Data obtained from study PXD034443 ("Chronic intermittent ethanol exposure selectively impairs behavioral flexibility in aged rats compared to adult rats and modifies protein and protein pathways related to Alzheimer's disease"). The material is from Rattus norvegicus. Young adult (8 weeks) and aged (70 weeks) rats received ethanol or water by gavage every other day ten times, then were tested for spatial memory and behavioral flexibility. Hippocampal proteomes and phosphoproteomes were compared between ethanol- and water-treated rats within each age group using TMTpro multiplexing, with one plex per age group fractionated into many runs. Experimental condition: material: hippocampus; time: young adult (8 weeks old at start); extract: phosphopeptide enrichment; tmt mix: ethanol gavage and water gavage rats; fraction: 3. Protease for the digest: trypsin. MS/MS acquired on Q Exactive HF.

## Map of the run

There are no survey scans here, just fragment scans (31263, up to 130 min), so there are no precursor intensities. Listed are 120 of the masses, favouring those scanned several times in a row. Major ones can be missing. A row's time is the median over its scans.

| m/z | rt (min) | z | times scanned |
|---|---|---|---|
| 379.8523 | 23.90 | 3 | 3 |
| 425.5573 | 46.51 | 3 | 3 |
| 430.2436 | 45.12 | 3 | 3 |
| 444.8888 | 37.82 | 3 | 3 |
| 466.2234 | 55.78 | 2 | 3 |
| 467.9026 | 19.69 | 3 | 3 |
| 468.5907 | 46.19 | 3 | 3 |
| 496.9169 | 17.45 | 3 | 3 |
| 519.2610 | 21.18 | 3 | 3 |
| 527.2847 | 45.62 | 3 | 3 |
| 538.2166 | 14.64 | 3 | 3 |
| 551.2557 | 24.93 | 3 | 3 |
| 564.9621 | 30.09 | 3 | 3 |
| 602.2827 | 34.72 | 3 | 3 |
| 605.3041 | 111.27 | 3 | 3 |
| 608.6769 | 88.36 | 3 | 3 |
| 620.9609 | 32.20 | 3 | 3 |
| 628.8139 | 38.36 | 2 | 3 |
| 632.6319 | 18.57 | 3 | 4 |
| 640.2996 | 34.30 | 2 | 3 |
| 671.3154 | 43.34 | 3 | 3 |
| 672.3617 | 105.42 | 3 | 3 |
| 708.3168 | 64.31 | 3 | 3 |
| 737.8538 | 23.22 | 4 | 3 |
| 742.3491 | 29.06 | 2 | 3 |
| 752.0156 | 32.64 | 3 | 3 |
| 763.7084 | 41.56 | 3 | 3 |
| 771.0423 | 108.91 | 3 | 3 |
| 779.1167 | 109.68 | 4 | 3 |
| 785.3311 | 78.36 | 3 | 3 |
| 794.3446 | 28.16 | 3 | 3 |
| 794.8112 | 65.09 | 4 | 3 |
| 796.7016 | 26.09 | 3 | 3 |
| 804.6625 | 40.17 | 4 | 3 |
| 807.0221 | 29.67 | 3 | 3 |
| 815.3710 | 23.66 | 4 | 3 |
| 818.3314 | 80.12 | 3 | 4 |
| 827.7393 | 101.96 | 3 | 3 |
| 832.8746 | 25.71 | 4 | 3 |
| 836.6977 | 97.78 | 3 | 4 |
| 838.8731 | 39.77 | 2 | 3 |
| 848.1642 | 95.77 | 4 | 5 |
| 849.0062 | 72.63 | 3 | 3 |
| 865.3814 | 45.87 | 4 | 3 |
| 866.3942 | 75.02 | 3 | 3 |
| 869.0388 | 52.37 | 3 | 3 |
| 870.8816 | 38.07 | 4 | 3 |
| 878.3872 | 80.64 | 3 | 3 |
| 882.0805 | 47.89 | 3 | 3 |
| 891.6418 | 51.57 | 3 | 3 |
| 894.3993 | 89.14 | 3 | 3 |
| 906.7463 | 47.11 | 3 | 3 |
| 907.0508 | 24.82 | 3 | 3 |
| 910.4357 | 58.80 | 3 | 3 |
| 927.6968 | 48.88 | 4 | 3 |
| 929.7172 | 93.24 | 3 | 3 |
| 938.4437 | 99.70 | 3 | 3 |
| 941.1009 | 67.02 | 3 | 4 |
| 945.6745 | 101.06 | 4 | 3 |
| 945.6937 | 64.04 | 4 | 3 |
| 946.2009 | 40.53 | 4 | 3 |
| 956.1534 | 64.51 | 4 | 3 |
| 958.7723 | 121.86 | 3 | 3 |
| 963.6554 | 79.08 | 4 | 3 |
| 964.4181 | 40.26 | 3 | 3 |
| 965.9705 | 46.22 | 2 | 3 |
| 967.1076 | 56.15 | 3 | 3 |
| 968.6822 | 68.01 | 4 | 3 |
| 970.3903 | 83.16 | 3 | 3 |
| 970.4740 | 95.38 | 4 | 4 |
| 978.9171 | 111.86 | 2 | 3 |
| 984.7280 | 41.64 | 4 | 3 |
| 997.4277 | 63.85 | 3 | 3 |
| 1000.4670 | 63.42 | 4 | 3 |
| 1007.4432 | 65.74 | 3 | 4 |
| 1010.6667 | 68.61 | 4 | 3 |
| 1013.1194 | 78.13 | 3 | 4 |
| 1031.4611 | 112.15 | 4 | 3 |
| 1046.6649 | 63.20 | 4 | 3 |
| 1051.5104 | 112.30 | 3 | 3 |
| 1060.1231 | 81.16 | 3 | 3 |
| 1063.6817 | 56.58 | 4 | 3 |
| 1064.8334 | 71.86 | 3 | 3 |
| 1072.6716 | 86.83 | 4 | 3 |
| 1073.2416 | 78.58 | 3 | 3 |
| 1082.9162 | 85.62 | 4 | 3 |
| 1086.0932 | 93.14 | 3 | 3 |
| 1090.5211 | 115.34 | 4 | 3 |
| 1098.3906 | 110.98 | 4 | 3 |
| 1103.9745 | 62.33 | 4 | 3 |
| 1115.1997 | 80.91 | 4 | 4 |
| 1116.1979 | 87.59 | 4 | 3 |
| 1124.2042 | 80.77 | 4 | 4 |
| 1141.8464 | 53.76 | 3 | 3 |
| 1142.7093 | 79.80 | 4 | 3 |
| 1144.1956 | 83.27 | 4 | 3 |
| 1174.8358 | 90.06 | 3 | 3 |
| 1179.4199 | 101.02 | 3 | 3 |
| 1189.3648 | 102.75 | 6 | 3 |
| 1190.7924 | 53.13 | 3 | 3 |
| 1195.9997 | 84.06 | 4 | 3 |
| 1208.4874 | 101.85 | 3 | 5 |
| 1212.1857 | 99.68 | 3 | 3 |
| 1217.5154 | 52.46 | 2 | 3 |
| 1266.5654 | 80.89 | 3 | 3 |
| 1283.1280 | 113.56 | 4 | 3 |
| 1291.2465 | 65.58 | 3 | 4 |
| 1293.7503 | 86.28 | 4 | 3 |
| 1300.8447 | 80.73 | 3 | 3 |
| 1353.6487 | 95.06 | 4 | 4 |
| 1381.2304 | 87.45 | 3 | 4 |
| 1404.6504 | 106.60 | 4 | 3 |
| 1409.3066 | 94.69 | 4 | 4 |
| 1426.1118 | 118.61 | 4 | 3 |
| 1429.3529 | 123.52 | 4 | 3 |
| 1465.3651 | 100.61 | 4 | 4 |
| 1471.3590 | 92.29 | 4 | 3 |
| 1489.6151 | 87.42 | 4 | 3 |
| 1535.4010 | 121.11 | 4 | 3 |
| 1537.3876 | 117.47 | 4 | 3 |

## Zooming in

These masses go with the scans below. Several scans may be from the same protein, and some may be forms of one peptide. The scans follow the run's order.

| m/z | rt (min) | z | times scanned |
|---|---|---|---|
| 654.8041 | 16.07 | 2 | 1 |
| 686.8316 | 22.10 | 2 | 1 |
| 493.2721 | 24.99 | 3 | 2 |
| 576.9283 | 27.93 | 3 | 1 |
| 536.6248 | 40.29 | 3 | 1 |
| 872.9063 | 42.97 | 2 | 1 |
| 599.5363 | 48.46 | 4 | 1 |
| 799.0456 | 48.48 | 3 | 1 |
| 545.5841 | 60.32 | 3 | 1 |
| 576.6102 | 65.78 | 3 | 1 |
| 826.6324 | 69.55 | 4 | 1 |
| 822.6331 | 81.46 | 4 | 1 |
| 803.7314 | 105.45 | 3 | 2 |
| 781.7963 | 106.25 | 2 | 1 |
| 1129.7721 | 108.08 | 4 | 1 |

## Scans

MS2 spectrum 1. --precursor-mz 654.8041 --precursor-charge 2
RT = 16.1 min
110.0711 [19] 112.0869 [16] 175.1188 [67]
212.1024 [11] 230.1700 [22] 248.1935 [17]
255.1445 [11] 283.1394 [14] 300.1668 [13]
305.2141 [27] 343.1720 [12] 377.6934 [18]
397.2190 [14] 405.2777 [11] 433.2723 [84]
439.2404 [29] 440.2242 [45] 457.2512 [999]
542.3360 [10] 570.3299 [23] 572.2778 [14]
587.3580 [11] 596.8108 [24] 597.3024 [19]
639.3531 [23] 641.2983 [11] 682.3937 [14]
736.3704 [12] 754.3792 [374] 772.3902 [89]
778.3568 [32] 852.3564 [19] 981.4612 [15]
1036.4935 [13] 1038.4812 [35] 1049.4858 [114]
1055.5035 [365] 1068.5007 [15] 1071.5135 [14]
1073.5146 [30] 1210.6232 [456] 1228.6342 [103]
Assignments: y1 (175.1188); y5 (457.2512); y6 (572.2778); b1 (433.2723); b2 (570.3299); b4 (852.3564); y4-NH3 (343.1720); y5-NH3 (440.2242); y7-H3PO4 (641.2983); y8-H3PO4 (778.3568); b3-H3PO4 (639.3531); b4-H3PO4 (754.3792); b4-H3PO4^2 (377.6934); a1 (405.2777); a2 (542.3360); int. PGG (212.1024); int. PGGA (283.1394); Imm-H (110.0711); Imm-R-NH3 (112.0869); intact tag (305.2141)
Candidate sequences:
#1 [TMTpro]-QHS[Phospho]DPGGAR (very high, 99%)

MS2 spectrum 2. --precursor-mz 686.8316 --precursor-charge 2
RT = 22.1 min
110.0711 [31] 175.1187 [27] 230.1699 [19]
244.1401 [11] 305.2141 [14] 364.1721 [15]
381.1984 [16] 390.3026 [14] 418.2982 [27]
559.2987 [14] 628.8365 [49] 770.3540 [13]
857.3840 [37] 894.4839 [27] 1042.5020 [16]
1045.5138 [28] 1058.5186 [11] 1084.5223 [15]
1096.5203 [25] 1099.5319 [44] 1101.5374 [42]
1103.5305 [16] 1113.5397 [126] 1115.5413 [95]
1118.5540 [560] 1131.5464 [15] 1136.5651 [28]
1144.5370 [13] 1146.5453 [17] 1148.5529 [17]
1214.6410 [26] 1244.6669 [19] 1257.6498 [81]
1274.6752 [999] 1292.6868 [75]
Assignments: y1 (175.1187); b1 (418.2982); b6 (894.4839); y2-H3PO4 (244.1401); y3-H3PO4 (381.1984); y7-H3PO4 (770.3540); y8-H3PO4 (857.3840); a1 (390.3026); Imm-H (110.0711); intact tag (305.2141)
Candidate sequences:
#1 [TMTpro]-LSSSSQHS[Phospho]R (high, 90%)

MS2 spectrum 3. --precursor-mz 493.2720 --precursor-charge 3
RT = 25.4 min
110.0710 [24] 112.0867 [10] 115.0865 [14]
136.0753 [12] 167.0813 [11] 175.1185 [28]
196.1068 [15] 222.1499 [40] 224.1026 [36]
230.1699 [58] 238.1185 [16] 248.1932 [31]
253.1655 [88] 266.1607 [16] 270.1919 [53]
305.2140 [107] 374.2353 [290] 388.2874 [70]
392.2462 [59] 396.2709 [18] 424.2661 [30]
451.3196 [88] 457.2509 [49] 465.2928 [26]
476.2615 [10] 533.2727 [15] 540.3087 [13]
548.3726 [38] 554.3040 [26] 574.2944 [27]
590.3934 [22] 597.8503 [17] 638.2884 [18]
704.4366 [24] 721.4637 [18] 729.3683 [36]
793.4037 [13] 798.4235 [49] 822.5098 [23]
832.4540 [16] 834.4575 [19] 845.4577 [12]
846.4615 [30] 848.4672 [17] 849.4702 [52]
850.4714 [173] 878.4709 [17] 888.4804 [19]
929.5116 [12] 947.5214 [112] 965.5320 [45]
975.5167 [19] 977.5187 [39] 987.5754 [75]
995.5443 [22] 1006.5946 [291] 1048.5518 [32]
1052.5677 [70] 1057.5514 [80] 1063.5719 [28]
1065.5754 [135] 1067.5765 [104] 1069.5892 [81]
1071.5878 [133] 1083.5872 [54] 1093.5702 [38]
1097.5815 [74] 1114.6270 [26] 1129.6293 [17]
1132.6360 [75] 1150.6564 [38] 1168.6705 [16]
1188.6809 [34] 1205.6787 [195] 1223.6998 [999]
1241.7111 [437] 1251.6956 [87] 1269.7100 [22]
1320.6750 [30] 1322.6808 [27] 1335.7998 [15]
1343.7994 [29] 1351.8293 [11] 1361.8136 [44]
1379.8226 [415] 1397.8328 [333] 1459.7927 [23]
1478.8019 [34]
Assignments: y1 (451.3196); y3 (721.4637); y4 (822.5098); y6 (1006.5946); y2-NH3 (590.3934); y3-NH3 (704.4366); b3-H2O (638.2884); b6-H3PO4 (929.5116); Imm-R-NH3 (112.0867); intact tag (305.2140)
Candidate sequences:
#1 [TMTpro]-S[Phospho]PSTNRK[TMTpro] (moderate, 80%)

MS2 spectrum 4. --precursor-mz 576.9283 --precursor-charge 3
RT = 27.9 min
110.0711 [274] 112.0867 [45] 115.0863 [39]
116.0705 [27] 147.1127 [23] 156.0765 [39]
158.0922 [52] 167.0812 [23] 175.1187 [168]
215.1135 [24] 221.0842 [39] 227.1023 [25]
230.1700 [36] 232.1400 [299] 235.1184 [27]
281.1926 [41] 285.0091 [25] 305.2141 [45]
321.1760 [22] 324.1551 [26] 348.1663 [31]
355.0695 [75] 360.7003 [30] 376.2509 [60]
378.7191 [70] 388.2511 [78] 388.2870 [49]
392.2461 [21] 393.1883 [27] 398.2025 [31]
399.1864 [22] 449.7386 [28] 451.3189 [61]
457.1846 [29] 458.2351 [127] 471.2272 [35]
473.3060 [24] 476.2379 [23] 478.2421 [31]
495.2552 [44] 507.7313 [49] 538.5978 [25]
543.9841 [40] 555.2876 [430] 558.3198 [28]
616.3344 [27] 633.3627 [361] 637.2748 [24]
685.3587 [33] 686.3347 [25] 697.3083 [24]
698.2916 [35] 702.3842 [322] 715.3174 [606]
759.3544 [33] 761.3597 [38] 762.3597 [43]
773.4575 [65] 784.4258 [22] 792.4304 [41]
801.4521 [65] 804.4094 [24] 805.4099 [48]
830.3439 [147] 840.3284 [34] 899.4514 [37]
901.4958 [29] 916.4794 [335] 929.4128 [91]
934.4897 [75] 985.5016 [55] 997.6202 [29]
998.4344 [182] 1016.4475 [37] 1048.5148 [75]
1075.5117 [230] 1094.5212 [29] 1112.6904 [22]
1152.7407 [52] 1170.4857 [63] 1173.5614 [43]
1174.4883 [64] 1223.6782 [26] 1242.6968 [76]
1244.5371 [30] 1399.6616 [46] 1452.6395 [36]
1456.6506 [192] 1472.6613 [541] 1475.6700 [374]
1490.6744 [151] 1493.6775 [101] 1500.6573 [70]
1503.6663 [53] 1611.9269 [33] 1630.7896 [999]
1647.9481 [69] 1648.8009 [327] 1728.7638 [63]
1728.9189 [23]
Assignments: y1 (175.1187); y2 (232.1400); y4 (458.2351); y5 (555.2876); y6 (715.3174); y7 (830.3439); y8 (929.4128); b3 (633.3627); b6^2 (507.7313); b7 (1174.4883); y1-NH3 (158.0922); y2-NH3 (215.1135); y6-H2O (697.3083); y6-NH3 (698.2916); y9-H3PO4 (998.4344); y11-H3PO4 (1170.4857); b3-NH3 (616.3344); b4-H3PO4 (702.3842); b5-H3PO4 (801.4521); b6-H3PO4 (916.4794); b8-H3PO4 (1173.5614); b10-H3PO4 (1399.6616); precursor (1728.7638); int. PPE (324.1551); Imm-R-NH3 (112.0867); intact tag (305.2141)
Candidate sequences:
#1 [TMTpro]-RGDS[Phospho]VDC[Carbamidomethyl]PPEGR (very high, 99%)

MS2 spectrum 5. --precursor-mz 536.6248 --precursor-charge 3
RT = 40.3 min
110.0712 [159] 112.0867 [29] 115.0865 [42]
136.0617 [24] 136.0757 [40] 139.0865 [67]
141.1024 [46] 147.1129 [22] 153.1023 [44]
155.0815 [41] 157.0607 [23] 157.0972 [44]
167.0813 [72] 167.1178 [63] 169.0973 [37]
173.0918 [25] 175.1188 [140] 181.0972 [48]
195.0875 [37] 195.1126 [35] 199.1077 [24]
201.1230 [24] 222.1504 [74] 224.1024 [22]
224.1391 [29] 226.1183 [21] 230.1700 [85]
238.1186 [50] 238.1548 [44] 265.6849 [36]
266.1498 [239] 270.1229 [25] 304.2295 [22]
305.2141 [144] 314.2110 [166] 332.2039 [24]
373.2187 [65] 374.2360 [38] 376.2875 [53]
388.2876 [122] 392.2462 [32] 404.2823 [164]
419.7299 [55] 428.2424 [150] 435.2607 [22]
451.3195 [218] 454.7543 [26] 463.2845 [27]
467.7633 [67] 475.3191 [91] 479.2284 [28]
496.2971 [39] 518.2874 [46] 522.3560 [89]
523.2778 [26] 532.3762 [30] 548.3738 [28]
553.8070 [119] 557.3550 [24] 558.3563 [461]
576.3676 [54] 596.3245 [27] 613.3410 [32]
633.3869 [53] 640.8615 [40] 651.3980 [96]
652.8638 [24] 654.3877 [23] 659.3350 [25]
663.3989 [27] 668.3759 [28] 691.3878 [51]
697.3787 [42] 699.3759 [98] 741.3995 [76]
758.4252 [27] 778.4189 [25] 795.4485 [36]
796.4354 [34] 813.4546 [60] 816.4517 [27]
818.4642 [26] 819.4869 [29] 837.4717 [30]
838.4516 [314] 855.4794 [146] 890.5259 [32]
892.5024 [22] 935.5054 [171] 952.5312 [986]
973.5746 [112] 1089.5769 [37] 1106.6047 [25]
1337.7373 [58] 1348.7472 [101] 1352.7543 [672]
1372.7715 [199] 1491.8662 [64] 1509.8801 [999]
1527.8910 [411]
Assignments: y1 (175.1188); y3 (373.2187); y7 (758.4252); y8 (855.4794); y8^2 (428.2424); y9 (952.5312); b1 (404.2823); b2 (475.3191); y5-NH3 (613.3410); y7-NH3 (741.3995); y8-H2O (837.4717); y8-NH3 (838.4516); y8-NH3^2 (419.7299); y9-NH3 (935.5054); y9-H2O^2 (467.7633); y10-H3PO4^2 (518.2874); y11-H3PO4 (1106.6047); y11-H3PO4^2 (553.8070); b3-H3PO4 (558.3563); a1 (376.2875); int. PGA (226.1183); Imm-R-NH3 (112.0867); intact tag (305.2141)
Candidate sequences:
#1 [TMTpro]-VAT[Phospho]PPGATRPTR (very high, 99%)

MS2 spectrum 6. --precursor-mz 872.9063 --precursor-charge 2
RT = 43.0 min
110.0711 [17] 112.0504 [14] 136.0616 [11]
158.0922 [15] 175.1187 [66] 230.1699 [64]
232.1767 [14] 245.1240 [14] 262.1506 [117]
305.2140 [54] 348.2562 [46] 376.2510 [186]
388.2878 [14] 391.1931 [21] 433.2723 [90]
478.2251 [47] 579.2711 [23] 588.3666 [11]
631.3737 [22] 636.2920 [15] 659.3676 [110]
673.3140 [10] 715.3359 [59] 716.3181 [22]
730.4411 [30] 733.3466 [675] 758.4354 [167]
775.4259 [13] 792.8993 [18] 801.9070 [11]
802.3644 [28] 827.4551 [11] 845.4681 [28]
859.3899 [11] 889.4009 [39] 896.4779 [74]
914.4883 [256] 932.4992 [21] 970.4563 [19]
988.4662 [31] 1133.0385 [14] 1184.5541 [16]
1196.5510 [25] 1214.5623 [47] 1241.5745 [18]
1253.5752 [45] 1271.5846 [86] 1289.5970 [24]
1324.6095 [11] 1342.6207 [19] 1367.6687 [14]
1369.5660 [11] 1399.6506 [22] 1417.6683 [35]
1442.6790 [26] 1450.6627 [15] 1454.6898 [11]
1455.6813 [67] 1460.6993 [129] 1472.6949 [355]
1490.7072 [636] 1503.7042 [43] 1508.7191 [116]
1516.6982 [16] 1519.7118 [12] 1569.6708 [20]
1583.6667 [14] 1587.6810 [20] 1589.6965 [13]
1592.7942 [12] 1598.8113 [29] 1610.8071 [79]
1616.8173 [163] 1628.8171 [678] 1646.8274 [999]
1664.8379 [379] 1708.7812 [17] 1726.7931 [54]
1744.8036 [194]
Assignments: y1 (175.1187); y2 (262.1506); y3 (391.1931); y4 (478.2251); y5 (579.2711); y6 (636.2920); y7 (733.3466); y13 (1369.5660); b1 (376.2510); b2 (433.2723); b4 (659.3676); b5 (758.4354); b6 (845.4681); y1-NH3 (158.0922); y2-NH3 (245.1240); y7-H2O (715.3359); y7-NH3 (716.3181); y8-H3PO4 (802.3644); y9-H3PO4 (889.4009); y10-H3PO4 (988.4662); y12-H3PO4 (1214.5623); y13-H3PO4 (1271.5846); b6-H2O (827.4551); b7-H3PO4 (914.4883); a1 (348.2562); a4 (631.3737); a5 (730.4411); precursor (1744.8036); intact tag (305.2140)
Candidate sequences:
#1 [TMTpro]-AGPEVSS[Phospho]PGTSESR (very high, 99%)

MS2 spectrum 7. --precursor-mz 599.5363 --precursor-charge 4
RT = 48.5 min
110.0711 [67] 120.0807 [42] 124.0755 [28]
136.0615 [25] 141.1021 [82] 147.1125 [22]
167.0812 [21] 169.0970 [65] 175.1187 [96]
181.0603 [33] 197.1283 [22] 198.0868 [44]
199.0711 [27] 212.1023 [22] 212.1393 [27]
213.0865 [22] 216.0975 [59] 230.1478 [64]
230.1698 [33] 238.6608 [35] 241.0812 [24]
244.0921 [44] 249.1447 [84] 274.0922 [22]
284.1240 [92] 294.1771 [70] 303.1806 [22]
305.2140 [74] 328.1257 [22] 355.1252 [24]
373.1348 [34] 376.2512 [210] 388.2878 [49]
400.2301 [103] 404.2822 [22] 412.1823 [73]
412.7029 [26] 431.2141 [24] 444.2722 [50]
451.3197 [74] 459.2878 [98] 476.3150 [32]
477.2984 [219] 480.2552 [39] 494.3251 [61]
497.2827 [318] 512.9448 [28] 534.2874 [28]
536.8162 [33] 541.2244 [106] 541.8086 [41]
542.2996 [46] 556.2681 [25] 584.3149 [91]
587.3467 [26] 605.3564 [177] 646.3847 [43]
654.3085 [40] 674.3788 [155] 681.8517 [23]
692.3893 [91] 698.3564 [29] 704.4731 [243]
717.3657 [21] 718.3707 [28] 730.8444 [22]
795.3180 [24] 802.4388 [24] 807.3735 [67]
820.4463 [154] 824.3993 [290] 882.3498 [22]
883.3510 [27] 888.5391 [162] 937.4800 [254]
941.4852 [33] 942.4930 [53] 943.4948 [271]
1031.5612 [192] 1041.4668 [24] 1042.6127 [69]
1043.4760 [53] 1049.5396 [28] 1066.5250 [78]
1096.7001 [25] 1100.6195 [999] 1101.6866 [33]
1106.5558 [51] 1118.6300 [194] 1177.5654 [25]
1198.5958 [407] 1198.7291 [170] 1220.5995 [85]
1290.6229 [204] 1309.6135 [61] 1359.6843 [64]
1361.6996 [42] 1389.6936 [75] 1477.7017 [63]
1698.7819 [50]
Assignments: y1 (175.1187); y2 (303.1806); y3 (400.2301); y4 (497.2827); y4^2 (249.1447); y5 (584.3149); y6 (698.3564); b1 (376.2512); b2 (477.2984); b3 (605.3564); b4 (692.3893); b5 (820.4463); y4-NH3 (480.2552); y8-H3PO4 (824.3993); y8-H3PO4^2 (412.7029); y9-H3PO4 (937.4800); y10-H3PO4 (1066.5250); y12-H3PO4 (1309.6135); y14-H3PO4 (1477.7017); b2-H2O (459.2878); b3-H2O (587.3467); b4-H2O (674.3788); b5-H2O (802.4388); int. PAD (284.1240); int. DQE-H2O (355.1252); int. DQE (373.1348); int. QPAD (412.1823); int. PADQE (541.2244); int. PADQEL (654.3085); intact tag (305.2140)
Candidate sequences:
#1 [TMTpro]-ATQSQPADQELGS[Phospho]NSPPQR (very high, 98%)

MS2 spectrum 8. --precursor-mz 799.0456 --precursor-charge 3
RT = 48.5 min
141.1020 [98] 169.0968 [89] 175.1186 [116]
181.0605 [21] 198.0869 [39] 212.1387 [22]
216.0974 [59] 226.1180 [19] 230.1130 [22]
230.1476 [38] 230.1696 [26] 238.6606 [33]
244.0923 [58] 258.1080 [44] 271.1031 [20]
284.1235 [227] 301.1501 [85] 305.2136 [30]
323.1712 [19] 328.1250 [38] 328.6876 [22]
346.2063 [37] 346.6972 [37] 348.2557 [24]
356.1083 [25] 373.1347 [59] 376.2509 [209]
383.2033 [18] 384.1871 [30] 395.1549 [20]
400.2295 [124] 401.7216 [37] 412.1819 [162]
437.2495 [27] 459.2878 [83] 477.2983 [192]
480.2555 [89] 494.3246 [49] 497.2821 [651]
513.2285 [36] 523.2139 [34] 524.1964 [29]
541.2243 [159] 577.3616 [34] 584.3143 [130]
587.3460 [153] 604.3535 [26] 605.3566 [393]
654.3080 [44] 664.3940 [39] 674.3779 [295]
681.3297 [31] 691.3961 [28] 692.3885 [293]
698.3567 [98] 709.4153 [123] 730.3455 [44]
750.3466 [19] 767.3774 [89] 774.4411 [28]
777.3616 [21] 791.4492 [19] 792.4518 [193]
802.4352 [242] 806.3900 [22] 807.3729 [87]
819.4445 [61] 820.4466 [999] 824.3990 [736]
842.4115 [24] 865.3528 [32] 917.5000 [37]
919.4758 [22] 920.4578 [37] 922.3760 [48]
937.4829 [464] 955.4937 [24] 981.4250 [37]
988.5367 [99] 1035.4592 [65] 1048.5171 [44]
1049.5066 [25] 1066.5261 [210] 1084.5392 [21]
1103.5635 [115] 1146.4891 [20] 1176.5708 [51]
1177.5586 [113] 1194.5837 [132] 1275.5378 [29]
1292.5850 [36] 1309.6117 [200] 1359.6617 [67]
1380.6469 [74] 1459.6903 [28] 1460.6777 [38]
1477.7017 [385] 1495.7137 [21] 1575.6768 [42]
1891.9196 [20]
The same neutral mass as scan 7, in a different charge state and at about the same time. Recurring here: scan 7's b3, b4, b5, y1, y3, y4, y5 and y6.
Assignments: y1 (175.1186); y3 (400.2295); y4 (497.2821); y5 (584.3143); y6 (698.3567); y7 (865.3528); y8 (922.3760); y9 (1035.4592); y14 (1575.6768); b1 (376.2509); b2 (477.2983); b3 (605.3566); b4 (692.3885); b5 (820.4466); b6 (917.5000); b7 (988.5367); b8 (1103.5635); y3-NH3 (383.2033); y4-NH3 (480.2555); y6-NH3 (681.3297); y7-H3PO4 (767.3774); y8-H3PO4 (824.3990); y9-H3PO4 (937.4829); y10-H3PO4 (1066.5261); y10-H2O (1146.4891); y11-H3PO4 (1194.5837); y11-NH3 (1275.5378); y12-H3PO4 (1309.6117); y13-H3PO4 (1380.6469); y14-H3PO4 (1477.7017); b2-H2O (459.2878); b3-H2O (587.3460); b4-H2O (674.3779); b5-H2O (802.4352); a1 (348.2557); a3 (577.3616); a4 (664.3940); a5 (792.4518); int. PA-CO (141.1020); int. PA (169.0968); int. QS-H2O (198.0869); int. QS (216.0974); int. QP (226.1180); int. TQ (230.1130); int. DQ (244.0923); int. QE (258.1080); int. PAD (284.1235); int. PPQ (323.1712); int. DQE (373.1347); int. SQPA (384.1871); int. QPAD (412.1819); int. PADQE (541.2243); int. PADQEL (654.3080); intact tag (305.2136)
Candidate sequences:
#1 [TMTpro]-ATQSQPADQELGS[Phospho]NSPPQR (very high, 99%)

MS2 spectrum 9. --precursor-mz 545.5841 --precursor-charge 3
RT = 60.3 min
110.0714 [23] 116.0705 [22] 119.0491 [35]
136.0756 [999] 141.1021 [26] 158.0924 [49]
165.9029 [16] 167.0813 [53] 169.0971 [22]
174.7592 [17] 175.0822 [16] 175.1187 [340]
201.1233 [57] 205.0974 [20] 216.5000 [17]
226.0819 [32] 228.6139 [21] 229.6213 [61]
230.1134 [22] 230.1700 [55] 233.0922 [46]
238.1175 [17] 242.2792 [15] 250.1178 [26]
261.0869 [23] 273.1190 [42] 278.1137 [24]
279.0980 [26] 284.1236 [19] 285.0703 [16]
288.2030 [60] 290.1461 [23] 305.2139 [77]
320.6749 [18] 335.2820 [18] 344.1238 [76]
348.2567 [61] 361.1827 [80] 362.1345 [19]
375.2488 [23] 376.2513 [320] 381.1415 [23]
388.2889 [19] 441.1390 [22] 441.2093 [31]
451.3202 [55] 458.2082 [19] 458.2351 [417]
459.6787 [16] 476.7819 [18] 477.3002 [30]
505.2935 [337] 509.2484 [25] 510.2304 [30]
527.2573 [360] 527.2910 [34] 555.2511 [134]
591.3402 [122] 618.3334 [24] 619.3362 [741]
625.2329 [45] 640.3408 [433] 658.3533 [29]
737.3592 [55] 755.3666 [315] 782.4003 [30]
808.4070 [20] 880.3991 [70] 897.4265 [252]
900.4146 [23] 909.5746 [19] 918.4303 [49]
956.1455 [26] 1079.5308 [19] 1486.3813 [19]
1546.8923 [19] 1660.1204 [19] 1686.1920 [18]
Assignments: y1 (175.1187); y2 (290.1461); y3 (361.1827); y4 (458.2351); y4^2 (229.6213); y5 (625.2329); b1 (376.2513); b2 (505.2935); b3 (619.3362); b4 (782.4003); b5 (897.4265); y1-NH3 (158.0924); y2-NH3 (273.1190); y4-NH3 (441.2093); y5-H3PO4 (527.2573); y6-H3PO4 (640.3408); y6-H3PO4^2 (320.6749); y7-H3PO4 (755.3666); y8-H3PO4 (918.4303); b5-NH3 (880.3991); b7-H3PO4 (1079.5308); a1 (348.2567); a2 (477.3002); a3 (591.3402); int. PA-CO (141.1021); int. PA (169.0971); int. NY-CO (250.1178); int. NY (278.1137); int. YD (279.0980); int. PAD (284.1236); Imm-Y (136.0756); intact tag (305.2139)
Candidate sequences:
#1 [TMTpro]-AENYDIS[Phospho]PADR (very high, 99%)

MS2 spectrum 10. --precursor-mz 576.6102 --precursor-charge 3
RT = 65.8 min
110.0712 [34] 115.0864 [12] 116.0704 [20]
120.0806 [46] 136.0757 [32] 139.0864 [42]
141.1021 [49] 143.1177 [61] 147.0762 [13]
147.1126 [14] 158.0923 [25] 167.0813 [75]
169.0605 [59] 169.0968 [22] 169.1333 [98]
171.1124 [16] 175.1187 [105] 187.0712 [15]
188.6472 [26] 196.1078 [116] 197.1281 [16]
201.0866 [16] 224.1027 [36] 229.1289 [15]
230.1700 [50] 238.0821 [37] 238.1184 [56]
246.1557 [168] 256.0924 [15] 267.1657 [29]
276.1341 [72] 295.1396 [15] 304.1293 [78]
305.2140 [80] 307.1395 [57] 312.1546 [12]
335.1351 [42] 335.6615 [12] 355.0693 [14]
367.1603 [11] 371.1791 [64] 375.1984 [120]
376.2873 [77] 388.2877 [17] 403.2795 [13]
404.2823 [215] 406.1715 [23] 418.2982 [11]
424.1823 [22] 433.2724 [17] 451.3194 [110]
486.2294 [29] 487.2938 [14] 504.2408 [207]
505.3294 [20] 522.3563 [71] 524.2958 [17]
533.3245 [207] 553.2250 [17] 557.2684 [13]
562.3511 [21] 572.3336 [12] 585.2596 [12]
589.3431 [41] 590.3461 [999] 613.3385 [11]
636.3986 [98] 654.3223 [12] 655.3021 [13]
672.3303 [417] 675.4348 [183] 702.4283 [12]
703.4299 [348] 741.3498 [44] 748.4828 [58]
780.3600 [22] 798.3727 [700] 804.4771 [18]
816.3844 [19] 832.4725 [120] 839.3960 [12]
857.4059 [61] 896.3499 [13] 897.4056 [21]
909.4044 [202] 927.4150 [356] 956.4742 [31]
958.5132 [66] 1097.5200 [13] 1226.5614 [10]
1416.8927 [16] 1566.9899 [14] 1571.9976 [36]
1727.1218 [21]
Assignments: y1 (175.1187); y2 (246.1557); y3 (375.1984); y4 (504.2408); y6 (672.3303); y8 (896.3499); b1 (404.2823); b2 (533.3245); b3 (590.3461); b4 (703.4299); b5 (832.4725); y1-NH3 (158.0923); y2-NH3 (229.1289); y4-H2O (486.2294); y5-H2O (557.2684); y6-H2O (654.3223); y6-NH3 (655.3021); y7-H3PO4 (741.3498); y7-H3PO4^2 (371.1791); y8-H3PO4 (798.3727); y9-H3PO4 (927.4150); y11-H3PO4 (1097.5200); y12-H3PO4 (1226.5614); b3-H2O (572.3336); b7-H3PO4 (958.5132); a1 (376.2873); a2 (505.3294); a3 (562.3511); a4 (675.4348); a5 (804.4771); int. PA-CO (141.1021); int. GI-CO (143.1177); int. EG-H2O (169.0605); int. PA (169.0968); int. GI (171.1124); int. EG (187.0712); int. AE (201.0866); intact tag (305.2140)
Candidate sequences:
#1 [TMTpro]-VEGIEGS[Phospho]PAEEAR (very high, 99%)

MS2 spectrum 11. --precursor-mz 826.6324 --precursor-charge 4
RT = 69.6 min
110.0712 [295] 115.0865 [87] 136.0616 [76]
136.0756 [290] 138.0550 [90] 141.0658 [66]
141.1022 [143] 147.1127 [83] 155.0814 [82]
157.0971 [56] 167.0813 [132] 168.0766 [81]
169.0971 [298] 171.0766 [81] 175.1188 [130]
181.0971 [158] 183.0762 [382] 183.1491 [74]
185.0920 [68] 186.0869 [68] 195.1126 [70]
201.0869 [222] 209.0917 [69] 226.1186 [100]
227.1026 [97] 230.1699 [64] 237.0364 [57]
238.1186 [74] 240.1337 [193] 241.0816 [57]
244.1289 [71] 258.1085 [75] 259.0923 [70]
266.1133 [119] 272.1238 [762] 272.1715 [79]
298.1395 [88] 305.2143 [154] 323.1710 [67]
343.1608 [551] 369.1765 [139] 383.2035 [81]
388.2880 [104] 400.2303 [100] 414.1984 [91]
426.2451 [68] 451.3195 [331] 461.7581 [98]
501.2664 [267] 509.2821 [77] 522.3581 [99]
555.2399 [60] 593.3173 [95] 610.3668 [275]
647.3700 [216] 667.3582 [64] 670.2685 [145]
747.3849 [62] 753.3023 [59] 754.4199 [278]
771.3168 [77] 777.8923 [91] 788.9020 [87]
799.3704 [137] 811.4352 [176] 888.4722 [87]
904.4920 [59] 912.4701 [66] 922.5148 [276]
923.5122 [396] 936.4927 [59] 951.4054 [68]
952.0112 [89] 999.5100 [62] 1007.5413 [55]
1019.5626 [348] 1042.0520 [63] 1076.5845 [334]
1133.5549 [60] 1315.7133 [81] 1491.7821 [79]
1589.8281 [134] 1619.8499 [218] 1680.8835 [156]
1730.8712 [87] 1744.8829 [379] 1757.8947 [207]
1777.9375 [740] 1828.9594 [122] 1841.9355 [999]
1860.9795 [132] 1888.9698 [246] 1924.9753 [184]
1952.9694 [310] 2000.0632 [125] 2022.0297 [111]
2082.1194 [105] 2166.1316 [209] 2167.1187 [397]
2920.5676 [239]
Assignments: y1 (175.1188); y2 (272.1715); y4 (426.2451); y7 (799.3704); y11^2 (788.9020); y13 (1744.8829); y14 (1841.9355); b2 (201.0869); b3 (272.1238); b4 (343.1608); b5 (414.1984); y5-CH4SO (509.2821); y13-CH4SO (1680.8835); y14-CH4SO (1777.9375); y14-H2O^2 (912.4701); y15-H3PO4 (1924.9753); y16-H3PO4 (2022.0297); b2-H2O (183.0762); a3 (244.1289); int. AAP (240.1337); int. AEG (258.1085); int. PAAE (369.1765); int. PAAEGE (555.2399); intact tag (305.2143)
Candidate sequences:
#1 [Acetyl]-SAAAAPAAEGEDTPT[Phospho]PPASEK[TMTpro]EPEM[Oxidation]PGPR (low, 60%)
#2 [Acetyl]-SAAAAPAAEGEDT[Phospho]PTPPASEK[TMTpro]EPEM[Oxidation]PGPR (very low, 30%)

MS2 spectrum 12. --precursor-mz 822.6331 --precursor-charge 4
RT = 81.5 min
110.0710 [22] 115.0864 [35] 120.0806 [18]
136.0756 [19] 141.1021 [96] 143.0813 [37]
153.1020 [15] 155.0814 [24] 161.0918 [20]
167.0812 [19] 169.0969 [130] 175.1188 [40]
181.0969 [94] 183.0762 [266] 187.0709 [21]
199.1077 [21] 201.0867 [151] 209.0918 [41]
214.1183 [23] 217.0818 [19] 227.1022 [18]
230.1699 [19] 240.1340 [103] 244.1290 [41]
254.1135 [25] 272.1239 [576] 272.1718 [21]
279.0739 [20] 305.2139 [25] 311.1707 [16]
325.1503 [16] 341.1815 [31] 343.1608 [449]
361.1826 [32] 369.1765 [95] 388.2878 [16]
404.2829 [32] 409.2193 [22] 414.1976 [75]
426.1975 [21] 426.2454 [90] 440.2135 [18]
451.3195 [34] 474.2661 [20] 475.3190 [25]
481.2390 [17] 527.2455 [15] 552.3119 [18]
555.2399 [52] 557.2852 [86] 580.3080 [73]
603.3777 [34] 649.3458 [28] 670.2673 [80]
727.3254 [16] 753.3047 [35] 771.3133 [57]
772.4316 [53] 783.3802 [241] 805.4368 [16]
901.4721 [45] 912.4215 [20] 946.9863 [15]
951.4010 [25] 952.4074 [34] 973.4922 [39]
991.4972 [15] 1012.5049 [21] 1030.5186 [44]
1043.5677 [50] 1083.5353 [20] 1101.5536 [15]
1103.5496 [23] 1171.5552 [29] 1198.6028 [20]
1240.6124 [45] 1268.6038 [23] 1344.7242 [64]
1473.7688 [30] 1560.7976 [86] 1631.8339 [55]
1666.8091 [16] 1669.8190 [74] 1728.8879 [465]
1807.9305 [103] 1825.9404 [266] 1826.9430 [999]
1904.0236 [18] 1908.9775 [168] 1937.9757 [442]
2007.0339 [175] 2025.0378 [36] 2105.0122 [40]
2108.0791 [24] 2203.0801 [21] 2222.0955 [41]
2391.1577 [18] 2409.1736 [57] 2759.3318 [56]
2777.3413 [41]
Assignments: y1 (175.1188); y2 (272.1718); y4 (426.2454); y5 (557.2852); y7 (783.3802); y8 (912.4215); y9 (1344.7242); y10 (1473.7688); y11 (1560.7976); y12 (1631.8339); y13 (1728.8879); y14 (1825.9404); b2 (201.0867); b3 (272.1239); b4 (343.1608); b5 (414.1976); y4-NH3 (409.2193); y14-H2O (1807.9305); y15-H3PO4 (1908.9775); y18-H3PO4 (2222.0955); b2-H2O (183.0762); b3-H2O (254.1135); b4-H2O (325.1503); a3 (244.1290); int. AA-CO (115.0864); int. AP-CO (141.1021); int. AA (143.0813); int. PG (155.0814); int. AP (169.0969); int. TP-H2O (181.0969); int. EG (187.0709); int. TP (199.1077); int. EP-H2O (209.0918); int. AAA (214.1183); int. DT (217.0818); int. EP (227.1022); int. AAP (240.1340); int. PT[Phospho] (279.0739); int. AAAP (311.1707); int. PAAE (369.1765); int. PAAEG (426.1975); int. PAAEGE (555.2399); intact tag (305.2139)
Candidate sequences:
#1 [Acetyl]-SAAAAPAAEGEDTPT[Phospho]PPASEK[TMTpro]EPEMPGPR (moderate, 65%)
#2 [Acetyl]-SAAAAPAAEGEDT[Phospho]PTPPASEK[TMTpro]EPEMPGPR (very low, 35%)

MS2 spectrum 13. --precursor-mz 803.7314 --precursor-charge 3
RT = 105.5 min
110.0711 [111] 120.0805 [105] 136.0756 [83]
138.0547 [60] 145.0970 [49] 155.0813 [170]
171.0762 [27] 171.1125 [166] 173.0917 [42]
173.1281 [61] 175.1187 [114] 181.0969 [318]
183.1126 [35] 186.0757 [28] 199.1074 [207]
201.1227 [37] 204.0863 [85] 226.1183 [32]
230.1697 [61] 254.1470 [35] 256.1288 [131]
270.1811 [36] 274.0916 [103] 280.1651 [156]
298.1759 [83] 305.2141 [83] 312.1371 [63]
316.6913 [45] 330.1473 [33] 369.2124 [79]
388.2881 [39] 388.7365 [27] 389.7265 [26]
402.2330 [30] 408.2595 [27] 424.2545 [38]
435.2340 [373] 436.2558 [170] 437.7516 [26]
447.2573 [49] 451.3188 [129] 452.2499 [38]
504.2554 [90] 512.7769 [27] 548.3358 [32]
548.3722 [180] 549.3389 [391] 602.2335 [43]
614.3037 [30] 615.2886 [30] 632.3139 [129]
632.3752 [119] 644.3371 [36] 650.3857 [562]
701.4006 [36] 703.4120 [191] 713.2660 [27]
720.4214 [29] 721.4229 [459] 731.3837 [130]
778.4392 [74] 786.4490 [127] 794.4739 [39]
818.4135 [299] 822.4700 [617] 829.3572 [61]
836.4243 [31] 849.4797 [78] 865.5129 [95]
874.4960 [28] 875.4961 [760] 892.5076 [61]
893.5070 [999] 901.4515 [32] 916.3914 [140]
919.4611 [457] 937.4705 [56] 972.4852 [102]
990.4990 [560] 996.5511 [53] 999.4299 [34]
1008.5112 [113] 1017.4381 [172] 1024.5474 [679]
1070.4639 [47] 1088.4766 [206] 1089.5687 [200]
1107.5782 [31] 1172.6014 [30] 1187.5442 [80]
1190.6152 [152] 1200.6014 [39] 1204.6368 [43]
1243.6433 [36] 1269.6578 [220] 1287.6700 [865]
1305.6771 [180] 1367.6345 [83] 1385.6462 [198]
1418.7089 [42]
Assignments: y1 (175.1187); y3 (435.2340); y4 (602.2335); y6 (829.3572); y7 (916.3914); y8 (1017.4381); y9 (1088.4766); y10 (1187.5442); y12 (1385.6462); b1 (436.2558); b2 (549.3389); b3 (650.3857); b4 (721.4229); b5 (822.4700); b6 (893.5070); b7 (1024.5474); y4-H3PO4 (504.2554); y5-H3PO4 (632.3139); y5-NH3 (713.2660); y6-H3PO4 (731.3837); y7-H3PO4 (818.4135); y8-H3PO4 (919.4611); y8-H2O (999.4299); y9-H3PO4 (990.4990); y9-H2O (1070.4639); y10-H3PO4 (1089.5687); y11-H3PO4 (1190.6152); y12-H3PO4 (1287.6700); y12-H2O (1367.6345); y12-H3PO4^2 (644.3371); y13-H3PO4 (1418.7089); b3-H2O (632.3752); b4-H2O (703.4120); b6-H2O (875.4961); b9-H2O (1204.6368); a1 (408.2595); a5 (794.4739); a6 (865.5129); a7 (996.5511); int. TA-CO (145.0970); int. TA-H2O (155.0813); int. VA (171.1125); int. TA (173.0917); int. TV-CO (173.1281); int. PT-H2O (181.0969); int. TV-H2O (183.1126); int. PT (199.1074); int. TV (201.1227); int. PTV-H2O (280.1651); int. PTV (298.1759); int. MPT-H2O (312.1371); int. MPT (330.1473); int. PTVA (369.2124); Imm-Y (136.0756); intact tag (305.2141)
Candidate sequences:
#1 [TMTpro]-MLTATAMPTVATSVQS[Phospho]PYR (very high, 99%)

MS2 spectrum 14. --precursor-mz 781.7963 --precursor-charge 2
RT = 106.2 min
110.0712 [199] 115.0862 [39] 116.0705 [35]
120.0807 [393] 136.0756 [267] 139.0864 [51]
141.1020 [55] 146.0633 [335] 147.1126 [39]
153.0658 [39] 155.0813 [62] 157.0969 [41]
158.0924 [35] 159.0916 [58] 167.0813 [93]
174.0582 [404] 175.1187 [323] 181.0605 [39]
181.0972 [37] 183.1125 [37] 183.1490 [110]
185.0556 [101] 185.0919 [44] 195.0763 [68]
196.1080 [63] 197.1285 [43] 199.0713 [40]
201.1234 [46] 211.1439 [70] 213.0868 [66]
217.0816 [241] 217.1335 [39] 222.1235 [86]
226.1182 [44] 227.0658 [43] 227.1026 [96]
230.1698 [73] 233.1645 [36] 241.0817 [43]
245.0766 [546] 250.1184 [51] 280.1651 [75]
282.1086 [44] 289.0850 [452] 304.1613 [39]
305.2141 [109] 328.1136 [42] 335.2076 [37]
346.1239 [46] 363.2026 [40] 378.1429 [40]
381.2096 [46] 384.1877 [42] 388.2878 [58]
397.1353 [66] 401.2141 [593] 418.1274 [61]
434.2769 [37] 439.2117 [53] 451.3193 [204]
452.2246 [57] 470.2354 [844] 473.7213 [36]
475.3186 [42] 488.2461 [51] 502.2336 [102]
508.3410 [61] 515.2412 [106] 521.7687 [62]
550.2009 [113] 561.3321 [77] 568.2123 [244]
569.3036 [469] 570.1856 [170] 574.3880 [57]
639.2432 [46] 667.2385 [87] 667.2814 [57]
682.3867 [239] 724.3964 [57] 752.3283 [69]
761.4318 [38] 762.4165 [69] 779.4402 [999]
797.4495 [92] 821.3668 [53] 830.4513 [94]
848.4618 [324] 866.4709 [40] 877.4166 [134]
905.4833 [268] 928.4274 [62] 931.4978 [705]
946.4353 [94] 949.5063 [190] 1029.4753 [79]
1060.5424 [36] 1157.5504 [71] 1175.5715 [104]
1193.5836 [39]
Assignments: y1 (175.1187); y2 (304.1613); y3 (401.2141); y4 (568.2123); y5 (667.2814); y7 (877.4166); y7^2 (439.2117); b1 (174.0582); b2 (289.0850); b3 (418.1274); y1-NH3 (158.0924); y3-NH3 (384.1877); y4-H3PO4 (470.2354); y4-H2O (550.2009); y5-H3PO4 (569.3036); y6-H3PO4 (682.3867); y7-H3PO4 (779.4402); y8-H3PO4 (946.4353); y8-H3PO4^2 (473.7213); a1 (146.0633); int. PL-CO (183.1490); int. PL (211.1439); int. DE-CO (217.0816); int. DE-H2O (227.0658); int. PE (227.1026); int. DE (245.0766); int. DET-H2O (328.1136); int. DET (346.1239); int. S[Phospho]PL (378.1429)
Candidate sequences:
#1 [Acetyl]-MDETS[Phospho]PLVS[Phospho]PER (high, 95%)

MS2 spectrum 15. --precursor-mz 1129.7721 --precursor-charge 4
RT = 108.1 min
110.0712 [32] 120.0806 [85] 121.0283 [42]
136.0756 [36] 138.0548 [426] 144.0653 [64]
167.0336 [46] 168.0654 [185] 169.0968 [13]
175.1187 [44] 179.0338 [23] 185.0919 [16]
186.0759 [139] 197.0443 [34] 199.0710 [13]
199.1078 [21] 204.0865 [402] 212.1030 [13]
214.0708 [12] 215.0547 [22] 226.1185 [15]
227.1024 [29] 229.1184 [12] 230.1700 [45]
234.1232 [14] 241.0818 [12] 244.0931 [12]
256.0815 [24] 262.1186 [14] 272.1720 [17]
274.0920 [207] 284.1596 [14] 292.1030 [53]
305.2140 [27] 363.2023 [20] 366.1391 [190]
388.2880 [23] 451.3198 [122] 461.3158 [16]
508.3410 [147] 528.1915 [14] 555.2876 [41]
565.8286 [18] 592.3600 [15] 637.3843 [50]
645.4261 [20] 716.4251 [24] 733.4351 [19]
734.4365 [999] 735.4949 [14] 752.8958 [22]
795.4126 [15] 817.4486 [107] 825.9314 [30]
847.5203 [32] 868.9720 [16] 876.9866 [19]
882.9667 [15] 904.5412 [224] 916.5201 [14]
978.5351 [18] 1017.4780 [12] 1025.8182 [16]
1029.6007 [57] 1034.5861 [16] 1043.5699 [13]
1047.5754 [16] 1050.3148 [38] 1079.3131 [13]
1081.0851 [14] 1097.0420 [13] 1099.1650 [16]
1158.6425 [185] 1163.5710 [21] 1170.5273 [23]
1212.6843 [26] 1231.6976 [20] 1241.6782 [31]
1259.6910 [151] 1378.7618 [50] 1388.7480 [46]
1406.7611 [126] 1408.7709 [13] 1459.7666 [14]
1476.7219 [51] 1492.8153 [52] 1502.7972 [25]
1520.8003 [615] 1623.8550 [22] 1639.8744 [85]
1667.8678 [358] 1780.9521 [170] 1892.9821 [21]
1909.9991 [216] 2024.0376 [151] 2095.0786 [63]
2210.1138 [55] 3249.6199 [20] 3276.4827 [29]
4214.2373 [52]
Assignments: y1 (451.3198); y2 (508.3410); y3 (637.3843); y4 (734.4365); y5 (847.5203); y6 (904.5412); b1 (461.3158); b5 (817.4486); b6 (916.5201); b7 (1029.6007); b8 (1158.6425); b9 (1259.6910); b10 (1406.7611); b11 (1520.8003); b12 (1667.8678); b13 (1780.9521); b14 (1909.9991); b15 (2024.0376); b16 (2095.0786); b17 (2210.1138); y4-H2O (716.4251); b9-H2O (1241.6782); b10-H2O (1388.7480); b11-H2O (1502.7972); b12-NH3^2 (825.9314); b14-NH3 (1892.9821); b17-NH3^2 (1097.0420); a9 (1231.6976); a10 (1378.7618); a11 (1492.8153); a12 (1639.8744); int. PS (185.0919); int. PE-CO (199.1078); int. PE (227.1024); int. FN-CO (234.1232); int. EN (244.0931); int. FN (262.1186); Imm-F (120.0806); intact tag (305.2140)
Candidate sequences:
#1 [TMTpro]-RPSGDVLETFNFLENADDS[Phospho]DEEENDM[Oxidation]IEGIPEGK[TMTpro] (very high, 99%)

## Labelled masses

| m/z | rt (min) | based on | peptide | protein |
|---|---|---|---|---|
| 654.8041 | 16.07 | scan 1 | [TMTpro]-QHS[Phospho]DPGGAR | Cbarp |
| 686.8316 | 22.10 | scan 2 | [TMTpro]-LSSSSQHS[Phospho]R | Cacnb4 |
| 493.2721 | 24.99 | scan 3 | [TMTpro]-S[Phospho]PSTNRK[TMTpro] (uncertain) | Ptpra, if the peptide is right |
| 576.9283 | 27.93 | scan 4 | [TMTpro]-RGDS[Phospho]VDC[Carbamidomethyl]PPEGR | Cbarp |
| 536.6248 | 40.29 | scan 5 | [TMTpro]-VAT[Phospho]PPGATRPTR | Cbarp |
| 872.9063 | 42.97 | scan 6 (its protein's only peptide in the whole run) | [TMTpro]-AGPEVSS[Phospho]PGTSESR | Hint3 (rests on one peptide) |
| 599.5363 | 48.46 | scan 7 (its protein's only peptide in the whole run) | [TMTpro]-ATQSQPADQELGS[Phospho]NSPPQR | Dpp10 (rests on one peptide) |
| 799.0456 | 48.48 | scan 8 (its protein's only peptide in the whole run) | [TMTpro]-ATQSQPADQELGS[Phospho]NSPPQR | Dpp10 (rests on one peptide) |
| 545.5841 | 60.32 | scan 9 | [TMTpro]-AENYDIS[Phospho]PADR | Uba1 |
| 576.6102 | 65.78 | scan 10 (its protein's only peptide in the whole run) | [TMTpro]-VEGIEGS[Phospho]PAEEAR | Lrba (rests on one peptide) |
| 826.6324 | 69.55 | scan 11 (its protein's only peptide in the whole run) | [Acetyl]-SAAAAPAAEGEDTPT[Phospho]PPASEK[TMTpro]EPEM[Oxidation]PGPR (site uncertain) | Dek (rests on one peptide) |
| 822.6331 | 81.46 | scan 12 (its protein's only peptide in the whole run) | [Acetyl]-SAAAAPAAEGEDTPT[Phospho]PPASEK[TMTpro]EPEMPGPR (site uncertain) | Dek (rests on one peptide) |
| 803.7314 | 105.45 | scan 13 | [TMTpro]-MLTATAMPTVATSVQS[Phospho]PYR | Usp24 |
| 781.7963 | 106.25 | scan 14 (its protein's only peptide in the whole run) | [Acetyl]-MDETS[Phospho]PLVS[Phospho]PER | Pi4k2a (rests on one peptide) |
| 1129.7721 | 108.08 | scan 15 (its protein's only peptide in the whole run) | [TMTpro]-RPSGDVLETFNFLENADDS[Phospho]DEEENDM[Oxidation]IEGIPEGK[TMTpro] | Strn3 (rests on one peptide) |

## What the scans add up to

- Scans 1, 4 and 5: 3 peptides of CACN subunit beta associated regulatory protein (Cbarp, F1MAS1). These scans cover residues 584-604 and 609-620 of its 700 residues.